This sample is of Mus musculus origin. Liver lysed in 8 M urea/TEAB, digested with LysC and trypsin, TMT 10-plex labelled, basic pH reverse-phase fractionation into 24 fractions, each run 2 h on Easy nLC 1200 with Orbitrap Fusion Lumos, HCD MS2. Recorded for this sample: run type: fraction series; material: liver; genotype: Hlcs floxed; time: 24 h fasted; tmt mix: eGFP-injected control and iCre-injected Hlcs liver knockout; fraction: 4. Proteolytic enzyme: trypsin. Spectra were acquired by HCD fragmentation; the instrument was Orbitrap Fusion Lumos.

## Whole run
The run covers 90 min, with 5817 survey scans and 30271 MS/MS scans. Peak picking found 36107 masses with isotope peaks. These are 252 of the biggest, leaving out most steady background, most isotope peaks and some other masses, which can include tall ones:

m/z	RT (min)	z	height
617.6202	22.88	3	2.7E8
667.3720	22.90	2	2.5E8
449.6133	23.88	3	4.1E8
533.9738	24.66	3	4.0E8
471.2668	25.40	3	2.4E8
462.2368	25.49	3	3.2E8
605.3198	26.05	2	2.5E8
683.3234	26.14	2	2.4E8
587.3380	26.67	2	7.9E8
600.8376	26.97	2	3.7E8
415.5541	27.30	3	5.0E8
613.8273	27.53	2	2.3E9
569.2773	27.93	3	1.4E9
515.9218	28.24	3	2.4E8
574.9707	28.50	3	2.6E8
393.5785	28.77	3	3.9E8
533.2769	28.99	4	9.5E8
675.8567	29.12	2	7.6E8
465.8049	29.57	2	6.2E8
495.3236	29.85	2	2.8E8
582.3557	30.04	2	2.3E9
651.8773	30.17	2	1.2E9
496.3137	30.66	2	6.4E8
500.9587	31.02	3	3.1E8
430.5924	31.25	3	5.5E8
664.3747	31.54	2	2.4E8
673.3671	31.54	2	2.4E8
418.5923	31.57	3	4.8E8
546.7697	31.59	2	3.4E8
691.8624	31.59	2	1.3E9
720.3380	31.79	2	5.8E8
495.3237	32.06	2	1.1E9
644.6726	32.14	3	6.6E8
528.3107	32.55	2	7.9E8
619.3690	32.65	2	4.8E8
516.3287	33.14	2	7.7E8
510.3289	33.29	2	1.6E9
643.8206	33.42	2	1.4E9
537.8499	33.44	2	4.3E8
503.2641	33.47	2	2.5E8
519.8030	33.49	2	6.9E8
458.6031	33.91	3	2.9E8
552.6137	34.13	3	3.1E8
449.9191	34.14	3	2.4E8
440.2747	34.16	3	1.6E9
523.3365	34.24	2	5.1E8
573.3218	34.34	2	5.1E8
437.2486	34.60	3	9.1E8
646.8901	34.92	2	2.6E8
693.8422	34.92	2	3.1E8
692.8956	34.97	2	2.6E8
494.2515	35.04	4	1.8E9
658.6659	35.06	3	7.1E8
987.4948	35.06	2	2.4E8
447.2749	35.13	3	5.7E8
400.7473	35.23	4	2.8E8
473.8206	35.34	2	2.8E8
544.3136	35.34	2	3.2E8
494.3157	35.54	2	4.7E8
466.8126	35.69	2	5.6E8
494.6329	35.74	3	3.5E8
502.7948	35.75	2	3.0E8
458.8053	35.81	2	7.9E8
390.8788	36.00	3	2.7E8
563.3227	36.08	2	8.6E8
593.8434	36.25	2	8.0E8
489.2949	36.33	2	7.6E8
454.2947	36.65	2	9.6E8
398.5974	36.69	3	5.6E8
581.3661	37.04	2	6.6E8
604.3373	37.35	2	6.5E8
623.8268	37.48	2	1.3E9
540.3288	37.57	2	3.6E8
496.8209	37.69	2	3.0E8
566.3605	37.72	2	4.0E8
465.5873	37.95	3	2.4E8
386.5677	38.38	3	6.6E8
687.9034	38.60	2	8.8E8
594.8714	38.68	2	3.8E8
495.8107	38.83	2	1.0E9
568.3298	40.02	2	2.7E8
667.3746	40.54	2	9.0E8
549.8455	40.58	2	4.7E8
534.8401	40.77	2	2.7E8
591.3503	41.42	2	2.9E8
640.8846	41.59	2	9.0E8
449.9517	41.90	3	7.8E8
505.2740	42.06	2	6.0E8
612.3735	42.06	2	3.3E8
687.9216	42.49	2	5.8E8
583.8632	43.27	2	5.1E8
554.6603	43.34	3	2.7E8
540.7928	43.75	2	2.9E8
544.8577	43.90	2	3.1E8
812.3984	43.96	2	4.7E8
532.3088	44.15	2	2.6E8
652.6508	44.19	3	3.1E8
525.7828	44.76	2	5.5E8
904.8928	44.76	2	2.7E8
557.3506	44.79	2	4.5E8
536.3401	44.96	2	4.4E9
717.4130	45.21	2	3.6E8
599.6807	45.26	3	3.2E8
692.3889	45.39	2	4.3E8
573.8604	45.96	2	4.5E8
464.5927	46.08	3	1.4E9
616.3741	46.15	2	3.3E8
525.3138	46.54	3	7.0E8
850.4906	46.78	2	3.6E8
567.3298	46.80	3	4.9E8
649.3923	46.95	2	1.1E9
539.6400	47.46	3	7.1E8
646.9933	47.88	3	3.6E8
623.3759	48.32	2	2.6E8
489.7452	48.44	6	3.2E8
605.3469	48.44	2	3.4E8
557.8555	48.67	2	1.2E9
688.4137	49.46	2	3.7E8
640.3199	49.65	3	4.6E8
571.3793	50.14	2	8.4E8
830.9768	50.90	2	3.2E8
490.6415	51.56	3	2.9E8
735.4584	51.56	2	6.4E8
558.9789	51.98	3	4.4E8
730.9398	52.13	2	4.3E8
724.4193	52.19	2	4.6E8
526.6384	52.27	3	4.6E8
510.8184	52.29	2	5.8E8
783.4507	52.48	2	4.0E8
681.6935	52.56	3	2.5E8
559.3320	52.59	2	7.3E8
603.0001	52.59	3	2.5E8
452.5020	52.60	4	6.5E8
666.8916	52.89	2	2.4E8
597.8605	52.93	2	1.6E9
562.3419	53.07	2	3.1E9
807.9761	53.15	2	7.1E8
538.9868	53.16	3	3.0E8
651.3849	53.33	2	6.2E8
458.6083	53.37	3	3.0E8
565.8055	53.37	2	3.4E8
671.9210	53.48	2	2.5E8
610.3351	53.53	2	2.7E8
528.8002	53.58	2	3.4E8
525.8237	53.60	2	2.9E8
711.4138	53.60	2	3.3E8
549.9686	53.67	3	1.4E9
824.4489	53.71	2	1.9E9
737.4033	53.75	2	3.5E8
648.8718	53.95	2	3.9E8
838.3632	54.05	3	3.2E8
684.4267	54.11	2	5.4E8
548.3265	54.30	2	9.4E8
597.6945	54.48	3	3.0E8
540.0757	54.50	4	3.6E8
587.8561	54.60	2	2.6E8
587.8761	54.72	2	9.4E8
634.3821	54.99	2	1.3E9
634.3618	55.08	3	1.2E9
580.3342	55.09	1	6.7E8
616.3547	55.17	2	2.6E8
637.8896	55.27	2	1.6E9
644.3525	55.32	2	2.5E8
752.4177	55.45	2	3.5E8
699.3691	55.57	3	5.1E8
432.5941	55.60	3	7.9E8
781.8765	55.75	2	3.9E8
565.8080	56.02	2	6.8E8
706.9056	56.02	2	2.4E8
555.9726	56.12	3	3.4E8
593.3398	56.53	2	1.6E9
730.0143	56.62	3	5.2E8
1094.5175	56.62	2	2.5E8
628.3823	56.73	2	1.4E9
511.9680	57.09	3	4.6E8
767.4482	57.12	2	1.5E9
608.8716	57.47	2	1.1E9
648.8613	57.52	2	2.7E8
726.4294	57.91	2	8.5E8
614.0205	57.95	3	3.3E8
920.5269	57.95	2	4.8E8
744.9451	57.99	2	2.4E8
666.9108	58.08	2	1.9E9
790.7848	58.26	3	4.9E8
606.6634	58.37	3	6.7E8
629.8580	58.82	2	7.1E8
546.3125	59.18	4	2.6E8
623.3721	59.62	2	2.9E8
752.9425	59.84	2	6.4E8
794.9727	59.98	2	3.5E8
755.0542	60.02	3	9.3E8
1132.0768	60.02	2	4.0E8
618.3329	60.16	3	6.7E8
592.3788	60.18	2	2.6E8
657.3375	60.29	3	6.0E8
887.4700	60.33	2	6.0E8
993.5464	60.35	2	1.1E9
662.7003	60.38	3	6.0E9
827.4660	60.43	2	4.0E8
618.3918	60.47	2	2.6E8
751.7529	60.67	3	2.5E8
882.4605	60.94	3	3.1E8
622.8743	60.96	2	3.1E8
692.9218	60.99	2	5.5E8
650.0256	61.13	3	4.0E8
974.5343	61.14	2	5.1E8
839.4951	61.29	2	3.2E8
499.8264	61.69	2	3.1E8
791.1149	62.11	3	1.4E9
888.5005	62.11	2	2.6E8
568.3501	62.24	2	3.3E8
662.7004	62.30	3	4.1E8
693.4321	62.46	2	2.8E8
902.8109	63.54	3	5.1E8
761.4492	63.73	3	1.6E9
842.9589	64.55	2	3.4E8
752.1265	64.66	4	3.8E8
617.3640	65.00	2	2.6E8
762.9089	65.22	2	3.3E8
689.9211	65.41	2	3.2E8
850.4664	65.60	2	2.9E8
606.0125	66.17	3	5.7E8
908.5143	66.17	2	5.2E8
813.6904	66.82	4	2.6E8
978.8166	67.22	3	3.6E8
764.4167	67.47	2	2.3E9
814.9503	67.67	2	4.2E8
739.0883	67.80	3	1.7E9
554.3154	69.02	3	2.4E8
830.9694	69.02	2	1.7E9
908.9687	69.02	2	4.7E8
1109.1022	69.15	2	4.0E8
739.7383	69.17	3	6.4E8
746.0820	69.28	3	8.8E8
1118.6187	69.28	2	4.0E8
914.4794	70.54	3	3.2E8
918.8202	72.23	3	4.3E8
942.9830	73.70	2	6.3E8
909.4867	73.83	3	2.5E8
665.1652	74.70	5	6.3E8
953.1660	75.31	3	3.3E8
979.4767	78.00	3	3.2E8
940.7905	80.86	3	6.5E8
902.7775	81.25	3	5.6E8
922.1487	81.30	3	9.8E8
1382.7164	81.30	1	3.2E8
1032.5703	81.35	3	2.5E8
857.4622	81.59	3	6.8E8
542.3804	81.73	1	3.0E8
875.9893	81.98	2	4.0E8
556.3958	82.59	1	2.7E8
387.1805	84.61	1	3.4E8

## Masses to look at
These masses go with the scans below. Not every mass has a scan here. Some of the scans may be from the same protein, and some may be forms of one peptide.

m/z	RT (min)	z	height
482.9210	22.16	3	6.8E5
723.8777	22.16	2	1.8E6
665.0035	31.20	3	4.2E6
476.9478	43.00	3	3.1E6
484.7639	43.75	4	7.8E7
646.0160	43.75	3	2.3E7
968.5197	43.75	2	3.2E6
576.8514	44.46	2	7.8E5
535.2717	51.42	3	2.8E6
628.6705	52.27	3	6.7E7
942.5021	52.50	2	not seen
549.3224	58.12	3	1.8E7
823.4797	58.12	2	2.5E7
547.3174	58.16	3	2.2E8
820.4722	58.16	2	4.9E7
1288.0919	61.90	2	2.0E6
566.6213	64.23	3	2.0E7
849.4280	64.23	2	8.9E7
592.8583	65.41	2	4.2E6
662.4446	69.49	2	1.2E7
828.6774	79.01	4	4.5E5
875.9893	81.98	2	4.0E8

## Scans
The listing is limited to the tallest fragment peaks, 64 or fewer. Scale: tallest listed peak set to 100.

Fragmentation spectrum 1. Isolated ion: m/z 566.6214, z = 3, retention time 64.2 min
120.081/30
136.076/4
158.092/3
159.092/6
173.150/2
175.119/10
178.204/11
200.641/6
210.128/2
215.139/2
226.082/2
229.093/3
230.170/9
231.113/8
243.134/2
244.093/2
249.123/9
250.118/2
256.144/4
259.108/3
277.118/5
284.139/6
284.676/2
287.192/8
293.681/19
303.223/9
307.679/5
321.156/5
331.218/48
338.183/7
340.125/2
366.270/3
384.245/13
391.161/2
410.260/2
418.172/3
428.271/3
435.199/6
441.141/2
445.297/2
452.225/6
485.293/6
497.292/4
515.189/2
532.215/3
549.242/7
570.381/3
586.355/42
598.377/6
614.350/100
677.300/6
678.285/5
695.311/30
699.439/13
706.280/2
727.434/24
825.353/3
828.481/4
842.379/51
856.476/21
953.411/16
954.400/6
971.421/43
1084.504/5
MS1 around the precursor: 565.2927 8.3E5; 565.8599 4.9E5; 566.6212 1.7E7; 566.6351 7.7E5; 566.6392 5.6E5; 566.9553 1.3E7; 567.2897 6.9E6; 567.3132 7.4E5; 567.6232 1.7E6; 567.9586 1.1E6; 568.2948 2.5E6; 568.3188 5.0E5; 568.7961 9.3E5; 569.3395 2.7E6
Ion assignments:
175.119,y1
338.183,y2
452.225,y3
695.311,y5
842.379,y6
971.421,y7
1084.504,y8
331.218,b1
428.271,b2
614.350,b3
727.434,b4
856.476,b5
158.092,y1-NH3
321.156,y2-NH3
435.199,y3-NH3
549.242,y4-NH3
677.300,y5-H2O
678.285,y5-NH3
825.353,y6-NH3
953.411,y7-H2O
954.400,y7-NH3
410.260,b2-H2O
303.223,a1
586.355,a3
699.439,a4
828.481,a5
215.139,int IE-CO
226.082,int EN-H2O
229.093,int NN
243.134,int IE
244.093,int EN
249.123,int EF-CO
256.144,int PW-CO
259.108,int EF-H2O
277.118,int EF
284.139,int PW
391.161,int FEN
120.081,imm F
136.076,imm Y
159.092,imm W
230.170,tag ion
Possible identities:
* (+229.16)-TPWIEFENNYR | secure

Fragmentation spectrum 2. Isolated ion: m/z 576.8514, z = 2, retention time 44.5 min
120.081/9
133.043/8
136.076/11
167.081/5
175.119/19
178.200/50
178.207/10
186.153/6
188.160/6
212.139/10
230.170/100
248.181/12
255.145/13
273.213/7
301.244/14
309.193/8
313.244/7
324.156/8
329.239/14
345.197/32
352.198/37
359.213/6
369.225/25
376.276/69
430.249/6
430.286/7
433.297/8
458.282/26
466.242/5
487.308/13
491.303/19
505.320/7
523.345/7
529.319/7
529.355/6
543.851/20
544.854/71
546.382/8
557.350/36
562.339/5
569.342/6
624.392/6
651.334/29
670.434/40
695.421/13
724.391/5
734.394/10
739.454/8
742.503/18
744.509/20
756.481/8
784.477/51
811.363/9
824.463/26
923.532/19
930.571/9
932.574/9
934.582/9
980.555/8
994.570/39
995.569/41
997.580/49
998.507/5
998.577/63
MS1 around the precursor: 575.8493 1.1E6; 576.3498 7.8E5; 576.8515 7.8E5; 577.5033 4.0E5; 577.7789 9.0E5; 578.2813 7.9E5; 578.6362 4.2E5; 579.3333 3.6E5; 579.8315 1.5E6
Ion assignments:
175.119,y1
369.225,y3
695.421,y6
824.463,y7
329.239,b1
458.282,b2
557.350,b3
670.434,b4
784.477,b5
255.145,y2-NH3
352.198,y3-NH3
466.242,y4-NH3
301.244,a1
430.286,a2
529.355,a3
756.481,a5
230.170,tag ion
Possible identities:
* (+229.16)-VEVLNPPR | secure

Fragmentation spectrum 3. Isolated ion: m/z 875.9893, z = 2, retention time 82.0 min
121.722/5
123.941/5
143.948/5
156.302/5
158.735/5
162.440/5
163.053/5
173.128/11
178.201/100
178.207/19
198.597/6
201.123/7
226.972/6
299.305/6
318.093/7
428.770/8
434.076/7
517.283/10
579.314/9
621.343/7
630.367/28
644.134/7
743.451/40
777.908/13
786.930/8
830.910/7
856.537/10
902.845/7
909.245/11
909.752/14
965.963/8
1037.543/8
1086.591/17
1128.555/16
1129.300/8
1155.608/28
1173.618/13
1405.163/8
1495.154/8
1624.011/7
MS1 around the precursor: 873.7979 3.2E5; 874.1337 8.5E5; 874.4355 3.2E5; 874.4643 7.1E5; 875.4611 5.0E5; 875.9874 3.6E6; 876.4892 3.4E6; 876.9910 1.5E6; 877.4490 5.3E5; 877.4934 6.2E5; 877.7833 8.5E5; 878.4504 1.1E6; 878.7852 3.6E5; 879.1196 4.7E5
Ion assignments: none
Possible identities: none found

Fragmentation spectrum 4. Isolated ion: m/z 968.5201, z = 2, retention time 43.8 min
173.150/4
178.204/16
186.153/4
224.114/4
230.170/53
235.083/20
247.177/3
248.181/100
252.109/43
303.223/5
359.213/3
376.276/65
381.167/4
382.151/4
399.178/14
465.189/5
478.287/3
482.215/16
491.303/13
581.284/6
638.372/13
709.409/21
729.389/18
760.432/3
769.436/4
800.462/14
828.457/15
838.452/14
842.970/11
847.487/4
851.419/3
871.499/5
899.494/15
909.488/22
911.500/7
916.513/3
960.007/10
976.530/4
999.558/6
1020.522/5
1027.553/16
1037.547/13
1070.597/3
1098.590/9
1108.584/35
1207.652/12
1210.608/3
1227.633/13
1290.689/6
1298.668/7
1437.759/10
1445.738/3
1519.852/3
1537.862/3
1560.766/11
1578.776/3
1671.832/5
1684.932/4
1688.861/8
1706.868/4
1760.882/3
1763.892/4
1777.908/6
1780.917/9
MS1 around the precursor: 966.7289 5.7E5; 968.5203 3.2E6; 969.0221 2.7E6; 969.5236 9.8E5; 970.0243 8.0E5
Ion assignments:
376.276,y1
491.303,y2
638.372,y3
709.409,y4
838.452,y5
909.488,y6
1037.547,y7
1108.584,y8
1207.652,y9
729.389,b4
828.457,b5
899.494,b6
1027.553,b7
1098.590,b8
1227.633,b9
1298.668,b10
1445.738,b11
1560.766,b12
1020.522,y7-NH3
1290.689,y10-H2O
1437.759,y11-H2O
1210.608,b9-NH3
800.462,a5
871.499,a6
999.558,a7
1070.597,a8
960.007,prec-NH3 2+
230.170,tag ion
Possible identities:
* (+229.16)-NHFTVAQAEAFDK(+229.16) | secure

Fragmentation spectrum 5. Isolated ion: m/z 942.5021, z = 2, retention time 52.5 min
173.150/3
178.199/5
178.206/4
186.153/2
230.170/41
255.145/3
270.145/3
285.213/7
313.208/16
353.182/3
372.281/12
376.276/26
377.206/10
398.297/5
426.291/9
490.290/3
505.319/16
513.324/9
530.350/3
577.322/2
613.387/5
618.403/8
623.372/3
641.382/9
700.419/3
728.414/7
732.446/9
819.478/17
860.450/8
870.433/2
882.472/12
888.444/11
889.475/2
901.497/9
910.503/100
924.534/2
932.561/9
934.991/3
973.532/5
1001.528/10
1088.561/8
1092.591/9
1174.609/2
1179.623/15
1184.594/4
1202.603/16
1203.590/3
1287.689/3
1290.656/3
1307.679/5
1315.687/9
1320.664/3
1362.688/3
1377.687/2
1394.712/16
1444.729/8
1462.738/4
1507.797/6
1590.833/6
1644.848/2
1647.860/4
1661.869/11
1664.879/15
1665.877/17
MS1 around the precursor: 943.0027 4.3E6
Ion assignments:
376.276,y1
505.319,y2
618.403,y3
732.446,y4
819.478,y5
932.561,y6
1092.591,y7
1179.623,y8
1307.679,y9
1394.712,y10
1507.797,y11
377.206,b1
490.290,b2
577.322,b3
1290.656,y9-NH3
1377.687,y10-NH3
426.291,b2-CH4SO
513.324,b3-CH4SO
641.382,b4-CH4SO
728.414,b5-CH4SO
888.444,b6-CH4SO
1001.528,b7-CH4SO
1088.561,b8-CH4SO
1202.603,b9-CH4SO
1315.687,b10-CH4SO
1444.729,b11-CH4SO
910.503,prec-CH4SO 2+
230.170,tag ion
Possible identities:
* (+229.16)-M(+15.99)ISQSC(+57.02)LSNIEK(+229.16) | secure

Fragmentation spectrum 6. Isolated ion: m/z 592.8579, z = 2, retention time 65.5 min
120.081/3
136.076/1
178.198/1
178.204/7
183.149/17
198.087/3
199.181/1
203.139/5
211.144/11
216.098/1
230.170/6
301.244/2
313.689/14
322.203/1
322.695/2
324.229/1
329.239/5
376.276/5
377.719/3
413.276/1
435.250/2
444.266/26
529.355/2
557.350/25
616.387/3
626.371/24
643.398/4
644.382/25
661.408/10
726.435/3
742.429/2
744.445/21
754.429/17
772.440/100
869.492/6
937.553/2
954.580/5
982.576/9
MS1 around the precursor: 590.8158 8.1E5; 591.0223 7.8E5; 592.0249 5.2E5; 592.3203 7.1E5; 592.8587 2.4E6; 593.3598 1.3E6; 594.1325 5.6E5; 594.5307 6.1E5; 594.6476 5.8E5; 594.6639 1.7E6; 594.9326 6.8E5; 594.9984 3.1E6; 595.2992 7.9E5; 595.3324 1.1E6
Ion assignments: none
Possible identities: not identified

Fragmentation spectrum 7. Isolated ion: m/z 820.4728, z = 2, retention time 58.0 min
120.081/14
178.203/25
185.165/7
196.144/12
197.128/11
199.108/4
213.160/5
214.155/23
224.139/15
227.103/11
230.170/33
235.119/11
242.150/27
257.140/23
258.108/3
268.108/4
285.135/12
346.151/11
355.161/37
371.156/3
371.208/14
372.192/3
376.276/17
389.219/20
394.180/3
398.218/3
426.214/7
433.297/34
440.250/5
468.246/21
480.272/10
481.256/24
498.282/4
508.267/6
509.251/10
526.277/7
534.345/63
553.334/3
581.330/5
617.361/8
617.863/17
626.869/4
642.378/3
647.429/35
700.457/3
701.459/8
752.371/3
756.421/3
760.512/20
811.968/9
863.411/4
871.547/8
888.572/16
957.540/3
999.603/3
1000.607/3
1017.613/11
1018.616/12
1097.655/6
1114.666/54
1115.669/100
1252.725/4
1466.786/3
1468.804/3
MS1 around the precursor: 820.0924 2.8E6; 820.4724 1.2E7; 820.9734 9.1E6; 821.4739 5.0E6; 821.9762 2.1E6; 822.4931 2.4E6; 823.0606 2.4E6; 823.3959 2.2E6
Ion assignments:
376.276,y1
433.297,y2
534.345,y3
647.429,y4
760.512,y5
888.572,y6
1017.613,y7
1114.666,y8
242.150,b2
389.219,b3
526.277,b4
752.371,b6
871.547,y6-NH3
999.603,y7-H2O
617.361,y9-H2O 2+
224.139,b2-H2O
371.208,b3-H2O
372.192,b3-NH3
508.267,b4-H2O
509.251,b4-NH3
863.411,b7-NH3
214.155,a2
498.282,a4
199.108,int PE-CO
227.103,int PE
235.119,int HP
257.140,int FH-CO
258.108,int EQ
285.135,int FH
355.161,int PEQ
398.218,int LFH
468.246,int PEQL
581.330,int PEQLI
120.081,imm F
230.170,tag ion
1000.607,y7-H2O isotope
1018.616,y7 isotope
Possible identities:
* QLFHPEQLITGK(+229.16) | secure

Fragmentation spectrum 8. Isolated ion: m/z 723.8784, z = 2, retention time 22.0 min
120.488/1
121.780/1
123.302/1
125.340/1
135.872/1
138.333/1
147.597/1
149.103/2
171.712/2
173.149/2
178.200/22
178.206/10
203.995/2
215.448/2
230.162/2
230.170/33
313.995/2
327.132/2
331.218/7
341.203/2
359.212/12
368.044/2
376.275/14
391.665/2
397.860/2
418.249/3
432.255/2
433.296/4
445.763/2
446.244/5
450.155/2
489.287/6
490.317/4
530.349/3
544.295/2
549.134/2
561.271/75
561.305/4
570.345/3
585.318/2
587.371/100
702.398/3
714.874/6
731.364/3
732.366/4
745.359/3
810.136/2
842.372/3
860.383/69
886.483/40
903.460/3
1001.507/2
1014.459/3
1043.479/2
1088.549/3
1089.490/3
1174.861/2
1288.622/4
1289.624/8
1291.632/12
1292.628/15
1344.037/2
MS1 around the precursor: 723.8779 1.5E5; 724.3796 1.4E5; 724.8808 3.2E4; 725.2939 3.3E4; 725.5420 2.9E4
Ion assignments:
376.275,y1
490.317,y2
587.371,y3
702.398,y4
886.483,y6
1001.507,y7
1088.549,y8
359.212,b1
446.244,b2
561.271,b3
745.359,b5
860.383,b6
570.345,y3-NH3
842.372,b6-H2O
331.218,a1
418.249,a2
714.874,prec-H2O 2+
327.132,int DPN
230.170,tag ion
Possible identities:
* (+229.16)-ESDPSDPNK(+229.16) | secure

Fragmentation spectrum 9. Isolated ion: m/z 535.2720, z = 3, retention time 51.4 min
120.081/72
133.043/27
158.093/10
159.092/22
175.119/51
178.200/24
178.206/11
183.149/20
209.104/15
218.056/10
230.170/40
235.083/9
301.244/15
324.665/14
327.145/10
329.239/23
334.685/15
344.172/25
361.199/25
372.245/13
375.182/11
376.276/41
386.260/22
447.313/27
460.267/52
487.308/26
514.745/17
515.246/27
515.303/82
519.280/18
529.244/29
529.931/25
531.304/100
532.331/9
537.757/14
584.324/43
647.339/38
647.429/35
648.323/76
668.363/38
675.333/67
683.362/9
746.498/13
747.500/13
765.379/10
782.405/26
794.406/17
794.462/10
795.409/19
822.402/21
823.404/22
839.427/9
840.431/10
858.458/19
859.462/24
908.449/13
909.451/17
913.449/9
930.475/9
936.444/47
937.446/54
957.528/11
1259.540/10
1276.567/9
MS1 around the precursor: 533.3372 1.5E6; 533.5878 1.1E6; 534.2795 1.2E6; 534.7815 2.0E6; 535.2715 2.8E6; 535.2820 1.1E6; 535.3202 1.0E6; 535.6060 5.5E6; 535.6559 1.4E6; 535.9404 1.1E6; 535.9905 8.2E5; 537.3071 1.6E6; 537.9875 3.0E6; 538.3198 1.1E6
Ion assignments:
175.119,y1
361.199,y2
460.267,y3
531.304,y4
668.363,y5
334.685,y5 2+
782.405,y6
329.239,b1
386.260,b2
515.303,b3
675.333,b4
822.402,b5
936.444,b6
158.093,y1-NH3
344.172,y2-NH3
765.379,y6-NH3
301.244,a1
487.308,a3
647.339,a4
794.406,a5
908.449,a6
209.104,int HA
120.081,imm F
133.043,imm C(cam)
159.092,imm W
230.170,tag ion
937.446,b6 isotope
Possible identities:
* (+229.16)-VGEC(+57.02)FNHAVWR | secure

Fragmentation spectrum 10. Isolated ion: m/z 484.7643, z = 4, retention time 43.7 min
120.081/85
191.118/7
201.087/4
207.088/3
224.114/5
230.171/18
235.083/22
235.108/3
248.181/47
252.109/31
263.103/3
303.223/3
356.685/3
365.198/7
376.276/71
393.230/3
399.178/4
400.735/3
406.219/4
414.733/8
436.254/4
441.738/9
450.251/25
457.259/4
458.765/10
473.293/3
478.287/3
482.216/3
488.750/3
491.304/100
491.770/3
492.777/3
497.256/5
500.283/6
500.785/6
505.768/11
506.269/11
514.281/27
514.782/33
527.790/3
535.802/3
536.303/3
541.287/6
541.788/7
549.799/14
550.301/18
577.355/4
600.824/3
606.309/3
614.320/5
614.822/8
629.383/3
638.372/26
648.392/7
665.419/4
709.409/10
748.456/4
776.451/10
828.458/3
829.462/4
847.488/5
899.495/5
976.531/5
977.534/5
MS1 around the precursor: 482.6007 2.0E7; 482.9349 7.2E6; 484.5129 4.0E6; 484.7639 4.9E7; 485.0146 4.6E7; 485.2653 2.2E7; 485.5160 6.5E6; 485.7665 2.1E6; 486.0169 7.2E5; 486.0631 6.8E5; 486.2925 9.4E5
Same neutral mass as scan 4, at another charge and at about the same time. Recurring here: that scan's b5, b6, y1, y2, y3 and y4.
Ion assignments:
376.276,y1
491.304,y2
638.372,y3
709.409,y4
365.198,b4 2+
828.458,b5
414.733,b5 2+
899.495,b6
450.251,b6 2+
514.281,b7 2+
549.799,b8 2+
614.320,b9 2+
473.293,y2-H2O
356.685,b4-NH3 2+
406.219,b5-NH3 2+
441.738,b6-NH3 2+
505.768,b7-NH3 2+
541.287,b8-NH3 2+
201.087,int AE
235.108,int FD-CO
263.103,int FD
120.081,imm F
230.171,tag ion
506.269,b7-NH3 2+ isotope
514.782,b7 2+ isotope
541.788,b8-NH3 2+ isotope
550.301,b8 2+ isotope
Possible identities:
* (+229.16)-NHFTVAQAEAFDK(+229.16) | secure

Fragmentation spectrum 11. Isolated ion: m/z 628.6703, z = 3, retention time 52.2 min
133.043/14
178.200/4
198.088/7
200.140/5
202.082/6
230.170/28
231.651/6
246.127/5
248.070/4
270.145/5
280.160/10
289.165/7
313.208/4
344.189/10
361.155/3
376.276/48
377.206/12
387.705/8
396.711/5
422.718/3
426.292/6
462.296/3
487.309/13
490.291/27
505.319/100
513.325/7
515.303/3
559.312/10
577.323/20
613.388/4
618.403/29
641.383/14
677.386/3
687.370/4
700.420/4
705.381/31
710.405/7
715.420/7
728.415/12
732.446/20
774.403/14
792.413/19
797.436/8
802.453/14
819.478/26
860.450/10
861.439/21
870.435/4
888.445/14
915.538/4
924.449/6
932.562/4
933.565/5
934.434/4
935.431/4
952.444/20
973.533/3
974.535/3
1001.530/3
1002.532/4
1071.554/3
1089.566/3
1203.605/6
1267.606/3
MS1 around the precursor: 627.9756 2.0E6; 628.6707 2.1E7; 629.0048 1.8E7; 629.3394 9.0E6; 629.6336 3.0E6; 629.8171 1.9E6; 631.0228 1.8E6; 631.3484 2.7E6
Same neutral mass as scan 5, at another charge and at about the same time. The peaks in common include scan 5's b2, b3, y1, y2, y3, y4, y5 and y6.
Ion assignments:
376.276,y1
505.319,y2
618.403,y3
732.446,y4
819.478,y5
932.562,y6
377.206,b1
490.291,b2
577.323,b3
705.381,b4
792.413,b5
952.444,b6
487.309,y2-H2O
715.420,y4-NH3
802.453,y5-NH3
915.538,y6-NH3
426.292,b2-CH4SO
513.325,b3-CH4SO
559.312,b3-H2O
641.383,b4-CH4SO
687.370,b4-H2O
728.415,b5-CH4SO
774.403,b5-H2O
888.445,b6-CH4SO
934.434,b6-H2O
1001.530,b7-CH4SO
462.296,a2
677.386,a4
924.449,a6
202.082,int SN
248.070,int SC(+57.02)
361.155,int SC(+57.02)L
133.043,imm C(cam)
230.170,tag ion
935.431,b6-H2O isotope
1002.532,b7-CH4SO isotope
Possible identities:
* (+229.16)-M(+15.99)ISQSC(+57.02)LSNIEK(+229.16) | secure

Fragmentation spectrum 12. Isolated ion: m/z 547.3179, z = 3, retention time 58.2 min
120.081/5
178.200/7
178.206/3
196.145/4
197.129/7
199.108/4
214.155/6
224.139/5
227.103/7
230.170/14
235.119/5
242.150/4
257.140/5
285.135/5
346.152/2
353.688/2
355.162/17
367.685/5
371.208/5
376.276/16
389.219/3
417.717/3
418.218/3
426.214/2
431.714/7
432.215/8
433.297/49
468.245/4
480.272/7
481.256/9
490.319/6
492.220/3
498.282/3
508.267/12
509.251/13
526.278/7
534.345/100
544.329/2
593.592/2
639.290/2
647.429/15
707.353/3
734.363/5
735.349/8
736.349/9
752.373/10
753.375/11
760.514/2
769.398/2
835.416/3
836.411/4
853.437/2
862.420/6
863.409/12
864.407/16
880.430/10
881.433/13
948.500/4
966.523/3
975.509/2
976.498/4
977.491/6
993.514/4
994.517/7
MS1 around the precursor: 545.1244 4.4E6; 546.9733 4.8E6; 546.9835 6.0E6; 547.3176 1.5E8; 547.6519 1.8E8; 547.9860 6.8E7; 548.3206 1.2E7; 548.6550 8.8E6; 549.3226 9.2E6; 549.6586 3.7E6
The same neutral mass as scan 7, at another charge and at about the same time. The peaks in common include that scan's b3, b4, b6, y1, y2, y3, y4 and y5.
Ion assignments:
376.276,y1
433.297,y2
534.345,y3
647.429,y4
760.514,y5
242.150,b2
389.219,b3
526.278,b4
752.373,b6
880.430,b7
993.514,b8
224.139,b2-H2O
371.208,b3-H2O
508.267,b4-H2O
509.251,b4-NH3
734.363,b6-H2O
735.349,b6-NH3
367.685,b6-H2O 2+
862.420,b7-H2O
863.409,b7-NH3
431.714,b7-H2O 2+
975.509,b8-H2O
976.498,b8-NH3
214.155,a2
498.282,a4
199.108,int PE-CO
227.103,int PE
235.119,int HP
257.140,int FH-CO
285.135,int FH
355.162,int PEQ
468.245,int PEQL
492.220,int HPEQ
120.081,imm F
230.170,tag ion
Possible identities:
* QLFHPEQLITGK(+229.16) | secure

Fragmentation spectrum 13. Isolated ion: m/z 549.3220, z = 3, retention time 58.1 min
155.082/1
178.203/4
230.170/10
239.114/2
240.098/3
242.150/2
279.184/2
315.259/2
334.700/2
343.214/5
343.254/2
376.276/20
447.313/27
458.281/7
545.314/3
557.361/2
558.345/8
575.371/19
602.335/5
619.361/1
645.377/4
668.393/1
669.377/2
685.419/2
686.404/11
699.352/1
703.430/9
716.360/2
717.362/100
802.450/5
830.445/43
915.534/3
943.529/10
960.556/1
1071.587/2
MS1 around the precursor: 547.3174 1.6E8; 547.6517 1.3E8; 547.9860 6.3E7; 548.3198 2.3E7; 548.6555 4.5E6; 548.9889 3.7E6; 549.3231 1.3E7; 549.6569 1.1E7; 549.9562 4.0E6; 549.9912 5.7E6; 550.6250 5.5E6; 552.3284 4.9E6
Ion assignments:
376.276,y1
447.313,y2
575.371,y3
703.430,y4
343.254,b1
458.281,b2
545.314,b3
602.335,b4
717.362,b5
830.445,b6
943.529,b7
1071.587,b8
557.361,y3-H2O
558.345,y3-NH3
685.419,y4-H2O
686.404,y4-NH3
699.352,b5-H2O
315.259,a1
802.450,a6
915.534,a7
242.150,int LQ
230.170,tag ion
Possible identities:
* (+229.16)-LDSGDLLQQAK(+229.16) | secure

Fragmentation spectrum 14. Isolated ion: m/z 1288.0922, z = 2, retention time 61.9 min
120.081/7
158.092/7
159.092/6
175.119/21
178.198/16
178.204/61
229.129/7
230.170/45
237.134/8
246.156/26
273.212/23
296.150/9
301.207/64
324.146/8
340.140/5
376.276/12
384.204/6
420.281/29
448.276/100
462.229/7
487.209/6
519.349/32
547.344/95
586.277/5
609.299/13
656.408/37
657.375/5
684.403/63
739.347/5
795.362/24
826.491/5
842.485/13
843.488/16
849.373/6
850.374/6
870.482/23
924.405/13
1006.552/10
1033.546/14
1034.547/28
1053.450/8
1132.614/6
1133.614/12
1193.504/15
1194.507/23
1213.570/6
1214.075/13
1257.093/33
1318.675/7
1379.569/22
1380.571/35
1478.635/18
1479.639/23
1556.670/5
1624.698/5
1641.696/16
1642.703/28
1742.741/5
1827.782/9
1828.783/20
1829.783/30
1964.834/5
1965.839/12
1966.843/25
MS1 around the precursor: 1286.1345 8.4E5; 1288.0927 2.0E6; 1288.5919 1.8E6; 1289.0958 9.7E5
Ion assignments:
175.119,y1
246.156,y2
462.229,y4
609.299,y5
795.362,y7
924.405,y8
1053.450,y9
301.207,b1
448.276,b2
547.344,b3
684.403,b4
870.482,b5
1033.546,b6
1132.614,b7
1318.675,b9
158.092,y1-NH3
229.129,y2-NH3
1193.504,y11-CH4SO
1379.569,y13-CH4SO
1478.635,y14-CH4SO
1641.696,y15-CH4SO
1827.782,y16-CH4SO
1964.834,y17-CH4SO
273.212,a1
420.281,a2
519.349,a3
656.408,a4
842.485,a5
237.134,int VH
296.150,int HW-CO
324.146,int HW
384.204,int FVH
487.209,int HWY
586.277,int VHWY
120.081,imm F
159.092,imm W
230.170,tag ion
1380.571,y13-CH4SO isotope
1479.639,y14-CH4SO isotope
1642.703,y15-CH4SO isotope
1965.839,y17-CH4SO isotope
1966.843,y17-CH4SO 2nd isotope
Possible identities:
* (+229.16)-AFVHWYVGEGM(+15.99)EEGEFSEAR | secure

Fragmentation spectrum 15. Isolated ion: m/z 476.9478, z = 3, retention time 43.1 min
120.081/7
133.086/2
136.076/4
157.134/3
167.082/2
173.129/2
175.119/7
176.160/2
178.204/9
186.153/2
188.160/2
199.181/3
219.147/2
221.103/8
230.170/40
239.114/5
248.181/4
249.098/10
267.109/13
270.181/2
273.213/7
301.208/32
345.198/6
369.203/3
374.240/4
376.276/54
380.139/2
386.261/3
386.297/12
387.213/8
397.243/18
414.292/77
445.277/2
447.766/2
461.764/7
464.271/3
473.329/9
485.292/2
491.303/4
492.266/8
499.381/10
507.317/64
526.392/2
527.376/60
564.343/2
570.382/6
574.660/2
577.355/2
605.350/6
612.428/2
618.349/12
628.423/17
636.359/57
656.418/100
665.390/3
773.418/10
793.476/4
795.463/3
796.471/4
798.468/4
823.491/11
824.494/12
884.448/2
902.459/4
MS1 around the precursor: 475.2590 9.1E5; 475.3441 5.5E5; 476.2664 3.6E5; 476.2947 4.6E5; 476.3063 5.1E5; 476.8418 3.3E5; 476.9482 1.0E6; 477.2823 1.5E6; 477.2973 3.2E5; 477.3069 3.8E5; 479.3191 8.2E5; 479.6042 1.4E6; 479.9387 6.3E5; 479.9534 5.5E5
Ion assignments:
376.276,y1
507.317,y2
636.359,y3
773.418,y4
387.213,y4 2+
902.459,y5
301.208,b1
414.292,b2
527.376,b3
656.418,b4
793.476,b5
397.243,b5 2+
461.764,b6 2+
618.349,y3-H2O
884.448,y5-H2O
273.213,a1
386.297,a2
499.381,a3
628.423,a4
239.114,int EH-CO
249.098,int EH-H2O
267.109,int EH
230.170,tag ion
Possible identities:
* (+229.16)-ALIEHEMK(+229.16) | secure

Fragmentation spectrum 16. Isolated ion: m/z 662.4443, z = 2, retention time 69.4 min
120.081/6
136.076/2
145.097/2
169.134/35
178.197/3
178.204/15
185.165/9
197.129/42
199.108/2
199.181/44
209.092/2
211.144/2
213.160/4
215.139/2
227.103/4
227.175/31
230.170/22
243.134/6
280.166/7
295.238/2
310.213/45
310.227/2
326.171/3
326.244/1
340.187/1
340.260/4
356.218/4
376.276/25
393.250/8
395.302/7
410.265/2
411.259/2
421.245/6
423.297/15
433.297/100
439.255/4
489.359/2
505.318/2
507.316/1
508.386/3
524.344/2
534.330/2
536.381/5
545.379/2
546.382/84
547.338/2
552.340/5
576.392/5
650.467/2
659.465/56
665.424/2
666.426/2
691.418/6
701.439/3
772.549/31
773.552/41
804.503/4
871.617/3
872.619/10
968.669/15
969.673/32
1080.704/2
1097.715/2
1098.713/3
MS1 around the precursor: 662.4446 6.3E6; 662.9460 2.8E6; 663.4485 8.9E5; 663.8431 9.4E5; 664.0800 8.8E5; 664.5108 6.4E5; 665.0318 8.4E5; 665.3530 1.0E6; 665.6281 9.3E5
Ion assignments:
376.276,y1
433.297,y2
546.382,y3
659.465,y4
772.549,y5
871.617,y6
968.669,y7
1097.715,y8
227.175,b2
356.218,b3
552.340,b5
665.424,b6
534.330,b5-H2O
199.181,a2
524.344,a5
169.134,int PV-CO
185.165,int VL-CO
197.129,int PV
199.108,int EP-CO
209.092,int EP-H2O
213.160,int VL
215.139,int LE-CO
227.103,int EP
243.134,int LE
310.213,int PVL
326.171,int EPV
326.244,int VLL
340.187,int LEP
340.260,int LLL
423.297,int PVLL
439.255,int LEPV
536.381,int PVLLL
230.170,tag ion
Possible identities:
* LLEPVLLLGK(+229.16) | secure

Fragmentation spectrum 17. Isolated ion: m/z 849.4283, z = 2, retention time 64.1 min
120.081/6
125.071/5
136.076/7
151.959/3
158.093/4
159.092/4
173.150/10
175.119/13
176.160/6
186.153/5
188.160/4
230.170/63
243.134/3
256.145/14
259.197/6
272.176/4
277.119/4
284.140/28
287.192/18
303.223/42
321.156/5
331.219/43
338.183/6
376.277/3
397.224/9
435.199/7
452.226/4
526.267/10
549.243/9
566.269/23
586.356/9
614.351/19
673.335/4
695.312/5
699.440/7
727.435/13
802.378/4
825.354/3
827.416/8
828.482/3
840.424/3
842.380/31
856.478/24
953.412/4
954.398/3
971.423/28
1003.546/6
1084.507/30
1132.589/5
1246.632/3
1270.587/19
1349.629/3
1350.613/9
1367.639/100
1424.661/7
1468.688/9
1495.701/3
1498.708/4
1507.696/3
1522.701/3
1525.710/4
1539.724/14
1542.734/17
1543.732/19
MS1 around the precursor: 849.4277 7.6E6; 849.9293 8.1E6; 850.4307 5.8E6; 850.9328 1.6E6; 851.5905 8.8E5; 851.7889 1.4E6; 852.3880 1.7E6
Same neutral mass as scan 1, in a different charge state and at about the same time. The peaks in common include scan 1's b5, y1, y2, y3, y5, y6, y7 and y8.
Ion assignments:
175.119,y1
338.183,y2
452.226,y3
566.269,y4
695.312,y5
842.380,y6
971.423,y7
1084.507,y8
1270.587,y9
1367.639,y10
331.219,b1
614.351,b3
727.435,b4
856.478,b5
1003.546,b6
1132.589,b7
1246.632,b8
158.093,y1-NH3
321.156,y2-NH3
435.199,y3-NH3
549.243,y4-NH3
825.354,y6-NH3
953.412,y7-H2O
954.398,y7-NH3
1349.629,y10-H2O
1350.613,y10-NH3
303.223,a1
586.356,a3
699.440,a4
828.482,a5
840.424,prec-H2O 2+
243.134,int IE
256.145,int PW-CO
277.119,int EF
284.140,int PW
397.224,int PWI
526.267,int PWIE
673.335,int PWIEF
802.378,int PWIEFE
120.081,imm F
136.076,imm Y
159.092,imm W
230.170,tag ion
Possible identities:
* (+229.16)-TPWIEFENNYR | secure

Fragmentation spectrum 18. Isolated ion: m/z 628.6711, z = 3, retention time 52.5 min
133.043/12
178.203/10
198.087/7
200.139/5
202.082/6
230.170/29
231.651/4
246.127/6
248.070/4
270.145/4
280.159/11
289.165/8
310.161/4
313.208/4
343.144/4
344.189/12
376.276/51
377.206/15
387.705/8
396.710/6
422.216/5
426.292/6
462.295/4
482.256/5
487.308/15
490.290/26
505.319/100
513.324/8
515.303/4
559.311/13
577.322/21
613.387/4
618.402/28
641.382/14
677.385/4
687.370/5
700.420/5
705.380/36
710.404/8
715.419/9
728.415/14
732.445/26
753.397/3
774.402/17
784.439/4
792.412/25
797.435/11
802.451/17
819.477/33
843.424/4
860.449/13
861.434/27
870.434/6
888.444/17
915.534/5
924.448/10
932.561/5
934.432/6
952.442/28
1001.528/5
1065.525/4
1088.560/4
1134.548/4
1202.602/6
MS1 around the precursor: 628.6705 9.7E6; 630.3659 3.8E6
The same neutral mass as scan 5, in a different charge state and at about the same time. The peaks in common include scan 5's b2, b3, y1, y2, y3, y4, y5 and y6.
Ion assignments:
376.276,y1
505.319,y2
618.402,y3
732.445,y4
819.477,y5
932.561,y6
377.206,b1
490.290,b2
577.322,b3
705.380,b4
792.412,b5
952.442,b6
1065.525,b7
487.308,y2-H2O
715.419,y4-NH3
802.451,y5-NH3
915.534,y6-NH3
426.292,b2-CH4SO
513.324,b3-CH4SO
559.311,b3-H2O
641.382,b4-CH4SO
687.370,b4-H2O
728.415,b5-CH4SO
774.402,b5-H2O
888.444,b6-CH4SO
934.432,b6-H2O
1001.528,b7-CH4SO
1088.560,b8-CH4SO
1134.548,b8-H2O
1202.602,b9-CH4SO
462.295,a2
677.385,a4
924.448,a6
202.082,int SN
248.070,int SC(+57.02)
133.043,imm C(cam)
230.170,tag ion
Possible identities:
* (+229.16)-M(+15.99)ISQSC(+57.02)LSNIEK(+229.16) | secure

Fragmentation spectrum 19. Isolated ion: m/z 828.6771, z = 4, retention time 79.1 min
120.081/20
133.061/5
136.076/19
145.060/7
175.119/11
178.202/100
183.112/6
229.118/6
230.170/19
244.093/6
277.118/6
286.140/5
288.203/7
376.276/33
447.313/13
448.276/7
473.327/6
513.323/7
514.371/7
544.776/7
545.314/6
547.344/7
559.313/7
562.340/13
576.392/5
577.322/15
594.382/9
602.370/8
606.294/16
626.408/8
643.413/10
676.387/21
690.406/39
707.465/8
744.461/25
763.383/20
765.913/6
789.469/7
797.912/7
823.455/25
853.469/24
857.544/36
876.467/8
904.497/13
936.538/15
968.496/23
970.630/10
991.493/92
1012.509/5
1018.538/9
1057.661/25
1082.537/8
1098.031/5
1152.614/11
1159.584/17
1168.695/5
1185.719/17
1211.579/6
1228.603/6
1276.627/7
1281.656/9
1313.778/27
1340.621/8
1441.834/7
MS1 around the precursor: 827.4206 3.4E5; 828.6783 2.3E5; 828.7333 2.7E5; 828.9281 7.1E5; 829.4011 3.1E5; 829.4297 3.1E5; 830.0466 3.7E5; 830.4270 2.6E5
Ion assignments:
175.119,y1
288.203,y2
514.371,y4
643.413,y5
744.461,y6
857.544,y7
970.630,y8
1057.661,y9
1185.719,y10
1313.778,y12
1441.834,y13
577.322,b3
690.406,b4
853.469,b5
968.496,b6
1082.537,b7
1211.579,b8
1340.621,b9
1168.695,y10-NH3
513.323,b3-CH4SO
559.313,b3-H2O
626.408,b4-CH4SO
789.469,b5-CH4SO
904.497,b6-CH4SO
1018.538,b7-CH4SO
1276.627,b9-CH4SO
448.276,a2
286.140,int EVG
136.076,imm Y
230.170,tag ion
Possible identities:
* (+229.16)-M(+15.99)VTLYDNEEVGSESAQGAQSLLTELILR | secure

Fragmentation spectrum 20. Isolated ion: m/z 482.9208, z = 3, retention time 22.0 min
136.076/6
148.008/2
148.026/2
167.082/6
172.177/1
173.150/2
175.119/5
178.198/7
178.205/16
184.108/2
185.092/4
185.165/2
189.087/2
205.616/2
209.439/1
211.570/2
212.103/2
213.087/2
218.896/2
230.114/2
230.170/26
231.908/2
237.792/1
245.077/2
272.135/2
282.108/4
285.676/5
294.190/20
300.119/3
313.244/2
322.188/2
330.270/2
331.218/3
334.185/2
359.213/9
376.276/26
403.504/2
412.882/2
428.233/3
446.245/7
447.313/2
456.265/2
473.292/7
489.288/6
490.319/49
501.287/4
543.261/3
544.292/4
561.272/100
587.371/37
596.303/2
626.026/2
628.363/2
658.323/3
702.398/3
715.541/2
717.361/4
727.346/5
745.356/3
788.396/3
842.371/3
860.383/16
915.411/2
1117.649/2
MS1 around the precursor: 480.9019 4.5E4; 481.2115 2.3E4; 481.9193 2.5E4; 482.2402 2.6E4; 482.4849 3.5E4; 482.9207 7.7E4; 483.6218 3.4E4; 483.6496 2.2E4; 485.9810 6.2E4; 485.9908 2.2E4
Same neutral mass as scan 8, at another charge and at about the same time. Recurring here: scan 8's b2, b3, b5, b6, y1, y2, y3 and y4.
Ion assignments:
376.276,y1
490.319,y2
587.371,y3
294.190,y3 2+
702.398,y4
359.213,b1
446.245,b2
561.272,b3
658.323,b4
745.356,b5
860.383,b6
473.292,y2-NH3
285.676,y3-NH3 2+
428.233,b2-H2O
543.261,b3-H2O
727.346,b5-H2O
842.371,b6-H2O
331.218,a1
717.361,a5
167.082,int PS-H2O
184.108,int PN-CO
185.092,int PS
212.103,int PN
213.087,int DP
282.108,int SDP-H2O
300.119,int SDP
230.170,tag ion
Possible identities:
* (+229.16)-ESDPSDPNK(+229.16) | secure

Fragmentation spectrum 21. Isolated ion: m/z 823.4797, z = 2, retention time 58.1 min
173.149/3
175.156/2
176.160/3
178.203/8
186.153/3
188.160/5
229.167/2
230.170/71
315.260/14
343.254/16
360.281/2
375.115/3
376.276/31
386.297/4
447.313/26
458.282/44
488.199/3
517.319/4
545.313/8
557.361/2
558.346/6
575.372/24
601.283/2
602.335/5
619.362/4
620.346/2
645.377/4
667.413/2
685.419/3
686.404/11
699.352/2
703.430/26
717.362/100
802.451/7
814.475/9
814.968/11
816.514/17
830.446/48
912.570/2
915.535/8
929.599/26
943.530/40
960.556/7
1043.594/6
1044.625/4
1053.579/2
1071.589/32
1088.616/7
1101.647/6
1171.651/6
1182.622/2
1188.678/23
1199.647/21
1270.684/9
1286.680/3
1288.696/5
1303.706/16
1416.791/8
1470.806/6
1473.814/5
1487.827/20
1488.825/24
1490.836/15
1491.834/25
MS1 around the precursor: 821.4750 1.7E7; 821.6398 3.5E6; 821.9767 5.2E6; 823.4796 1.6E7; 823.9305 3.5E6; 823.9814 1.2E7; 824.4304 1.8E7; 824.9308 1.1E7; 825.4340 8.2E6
The same neutral mass as scan 13, in a different charge state and at about the same time. Recurring here: scan 13's b5, b6, b7, b8, y1, y2, y3 and y4.
Ion assignments:
376.276,y1
447.313,y2
575.372,y3
703.430,y4
816.514,y5
929.599,y6
1044.625,y7
1101.647,y8
1188.678,y9
1303.706,y10
343.254,b1
458.282,b2
545.313,b3
602.335,b4
717.362,b5
830.446,b6
943.530,b7
1071.589,b8
1199.647,b9
1270.684,b10
557.361,y3-H2O
558.346,y3-NH3
685.419,y4-H2O
686.404,y4-NH3
912.570,y6-NH3
1171.651,y9-NH3
1286.680,y10-NH3
699.352,b5-H2O
1053.579,b8-H2O
1182.622,b9-NH3
315.260,a1
517.319,a3
802.451,a6
915.535,a7
1043.594,a8
814.475,prec-H2O 2+
814.968,prec-NH3 2+
375.115,int DSGD
230.170,tag ion
Possible identities:
* (+229.16)-LDSGDLLQQAK(+229.16) | secure

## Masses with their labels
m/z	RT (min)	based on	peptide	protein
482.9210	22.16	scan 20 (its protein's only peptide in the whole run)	(+229.16)-ESDPSDPNK(+229.16)	Srpk2 (rests on one peptide)
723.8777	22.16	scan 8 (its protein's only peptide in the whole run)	(+229.16)-ESDPSDPNK(+229.16)	Srpk2 (rests on one peptide)
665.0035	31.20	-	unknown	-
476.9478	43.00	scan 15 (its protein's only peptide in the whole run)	(+229.16)-ALIEHEMK(+229.16)	Lypla2 (rests on one peptide)
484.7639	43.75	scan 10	(+229.16)-NHFTVAQAEAFDK(+229.16)	Sult2a8 (or a close relative)
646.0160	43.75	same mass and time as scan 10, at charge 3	(+229.16)-NHFTVAQAEAFDK(+229.16)	Sult2a8 (or a close relative)
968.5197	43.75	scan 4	(+229.16)-NHFTVAQAEAFDK(+229.16)	Sult2a8 (or a close relative)
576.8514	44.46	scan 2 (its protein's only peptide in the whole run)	(+229.16)-VEVLNPPR	Ublcp1 (rests on one peptide)
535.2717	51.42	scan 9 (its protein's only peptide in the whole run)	(+229.16)-VGEC(+57.02)FNHAVWR	Sacm1l (rests on one peptide)
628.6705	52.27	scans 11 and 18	(+229.16)-M(+15.99)ISQSC(+57.02)LSNIEK(+229.16)	Sult2a8
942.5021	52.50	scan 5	(+229.16)-M(+15.99)ISQSC(+57.02)LSNIEK(+229.16)	Sult2a8
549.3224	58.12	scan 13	(+229.16)-LDSGDLLQQAK(+229.16)	Naprt
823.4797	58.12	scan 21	(+229.16)-LDSGDLLQQAK(+229.16)	Naprt
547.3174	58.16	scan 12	QLFHPEQLITGK(+229.16)	Tuba1a (or a close relative)
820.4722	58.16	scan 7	QLFHPEQLITGK(+229.16)	Tuba1a (or a close relative)
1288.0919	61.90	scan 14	(+229.16)-AFVHWYVGEGM(+15.99)EEGEFSEAR	Tuba1a (or a close relative)
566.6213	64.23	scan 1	(+229.16)-TPWIEFENNYR	Sult2a8
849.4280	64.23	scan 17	(+229.16)-TPWIEFENNYR	Sult2a8
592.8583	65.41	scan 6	unknown	-
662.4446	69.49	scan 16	LLEPVLLLGK(+229.16)	Rps16
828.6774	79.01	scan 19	(+229.16)-M(+15.99)VTLYDNEEVGSESAQGAQSLLTELILR	Dnpep
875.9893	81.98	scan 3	unknown	-

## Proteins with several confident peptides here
- Scans 1, 4, 5, 10, 11, 17 and 18: 3 peptides of Sulfotransferase 2A8 (Sult2a8, Q8BGL3). These scans cover residues 75-85, 227-238 and 253-265 of its 282 residues. 1 of the peptides could also come from a close relative.
- Scans 7, 12 and 14: 2 peptides of Tubulin alpha-1A chain (Tuba1a, P68369). These scans cover residues 85-96 and 403-422 of its 451 residues. Each could also come from a close relative.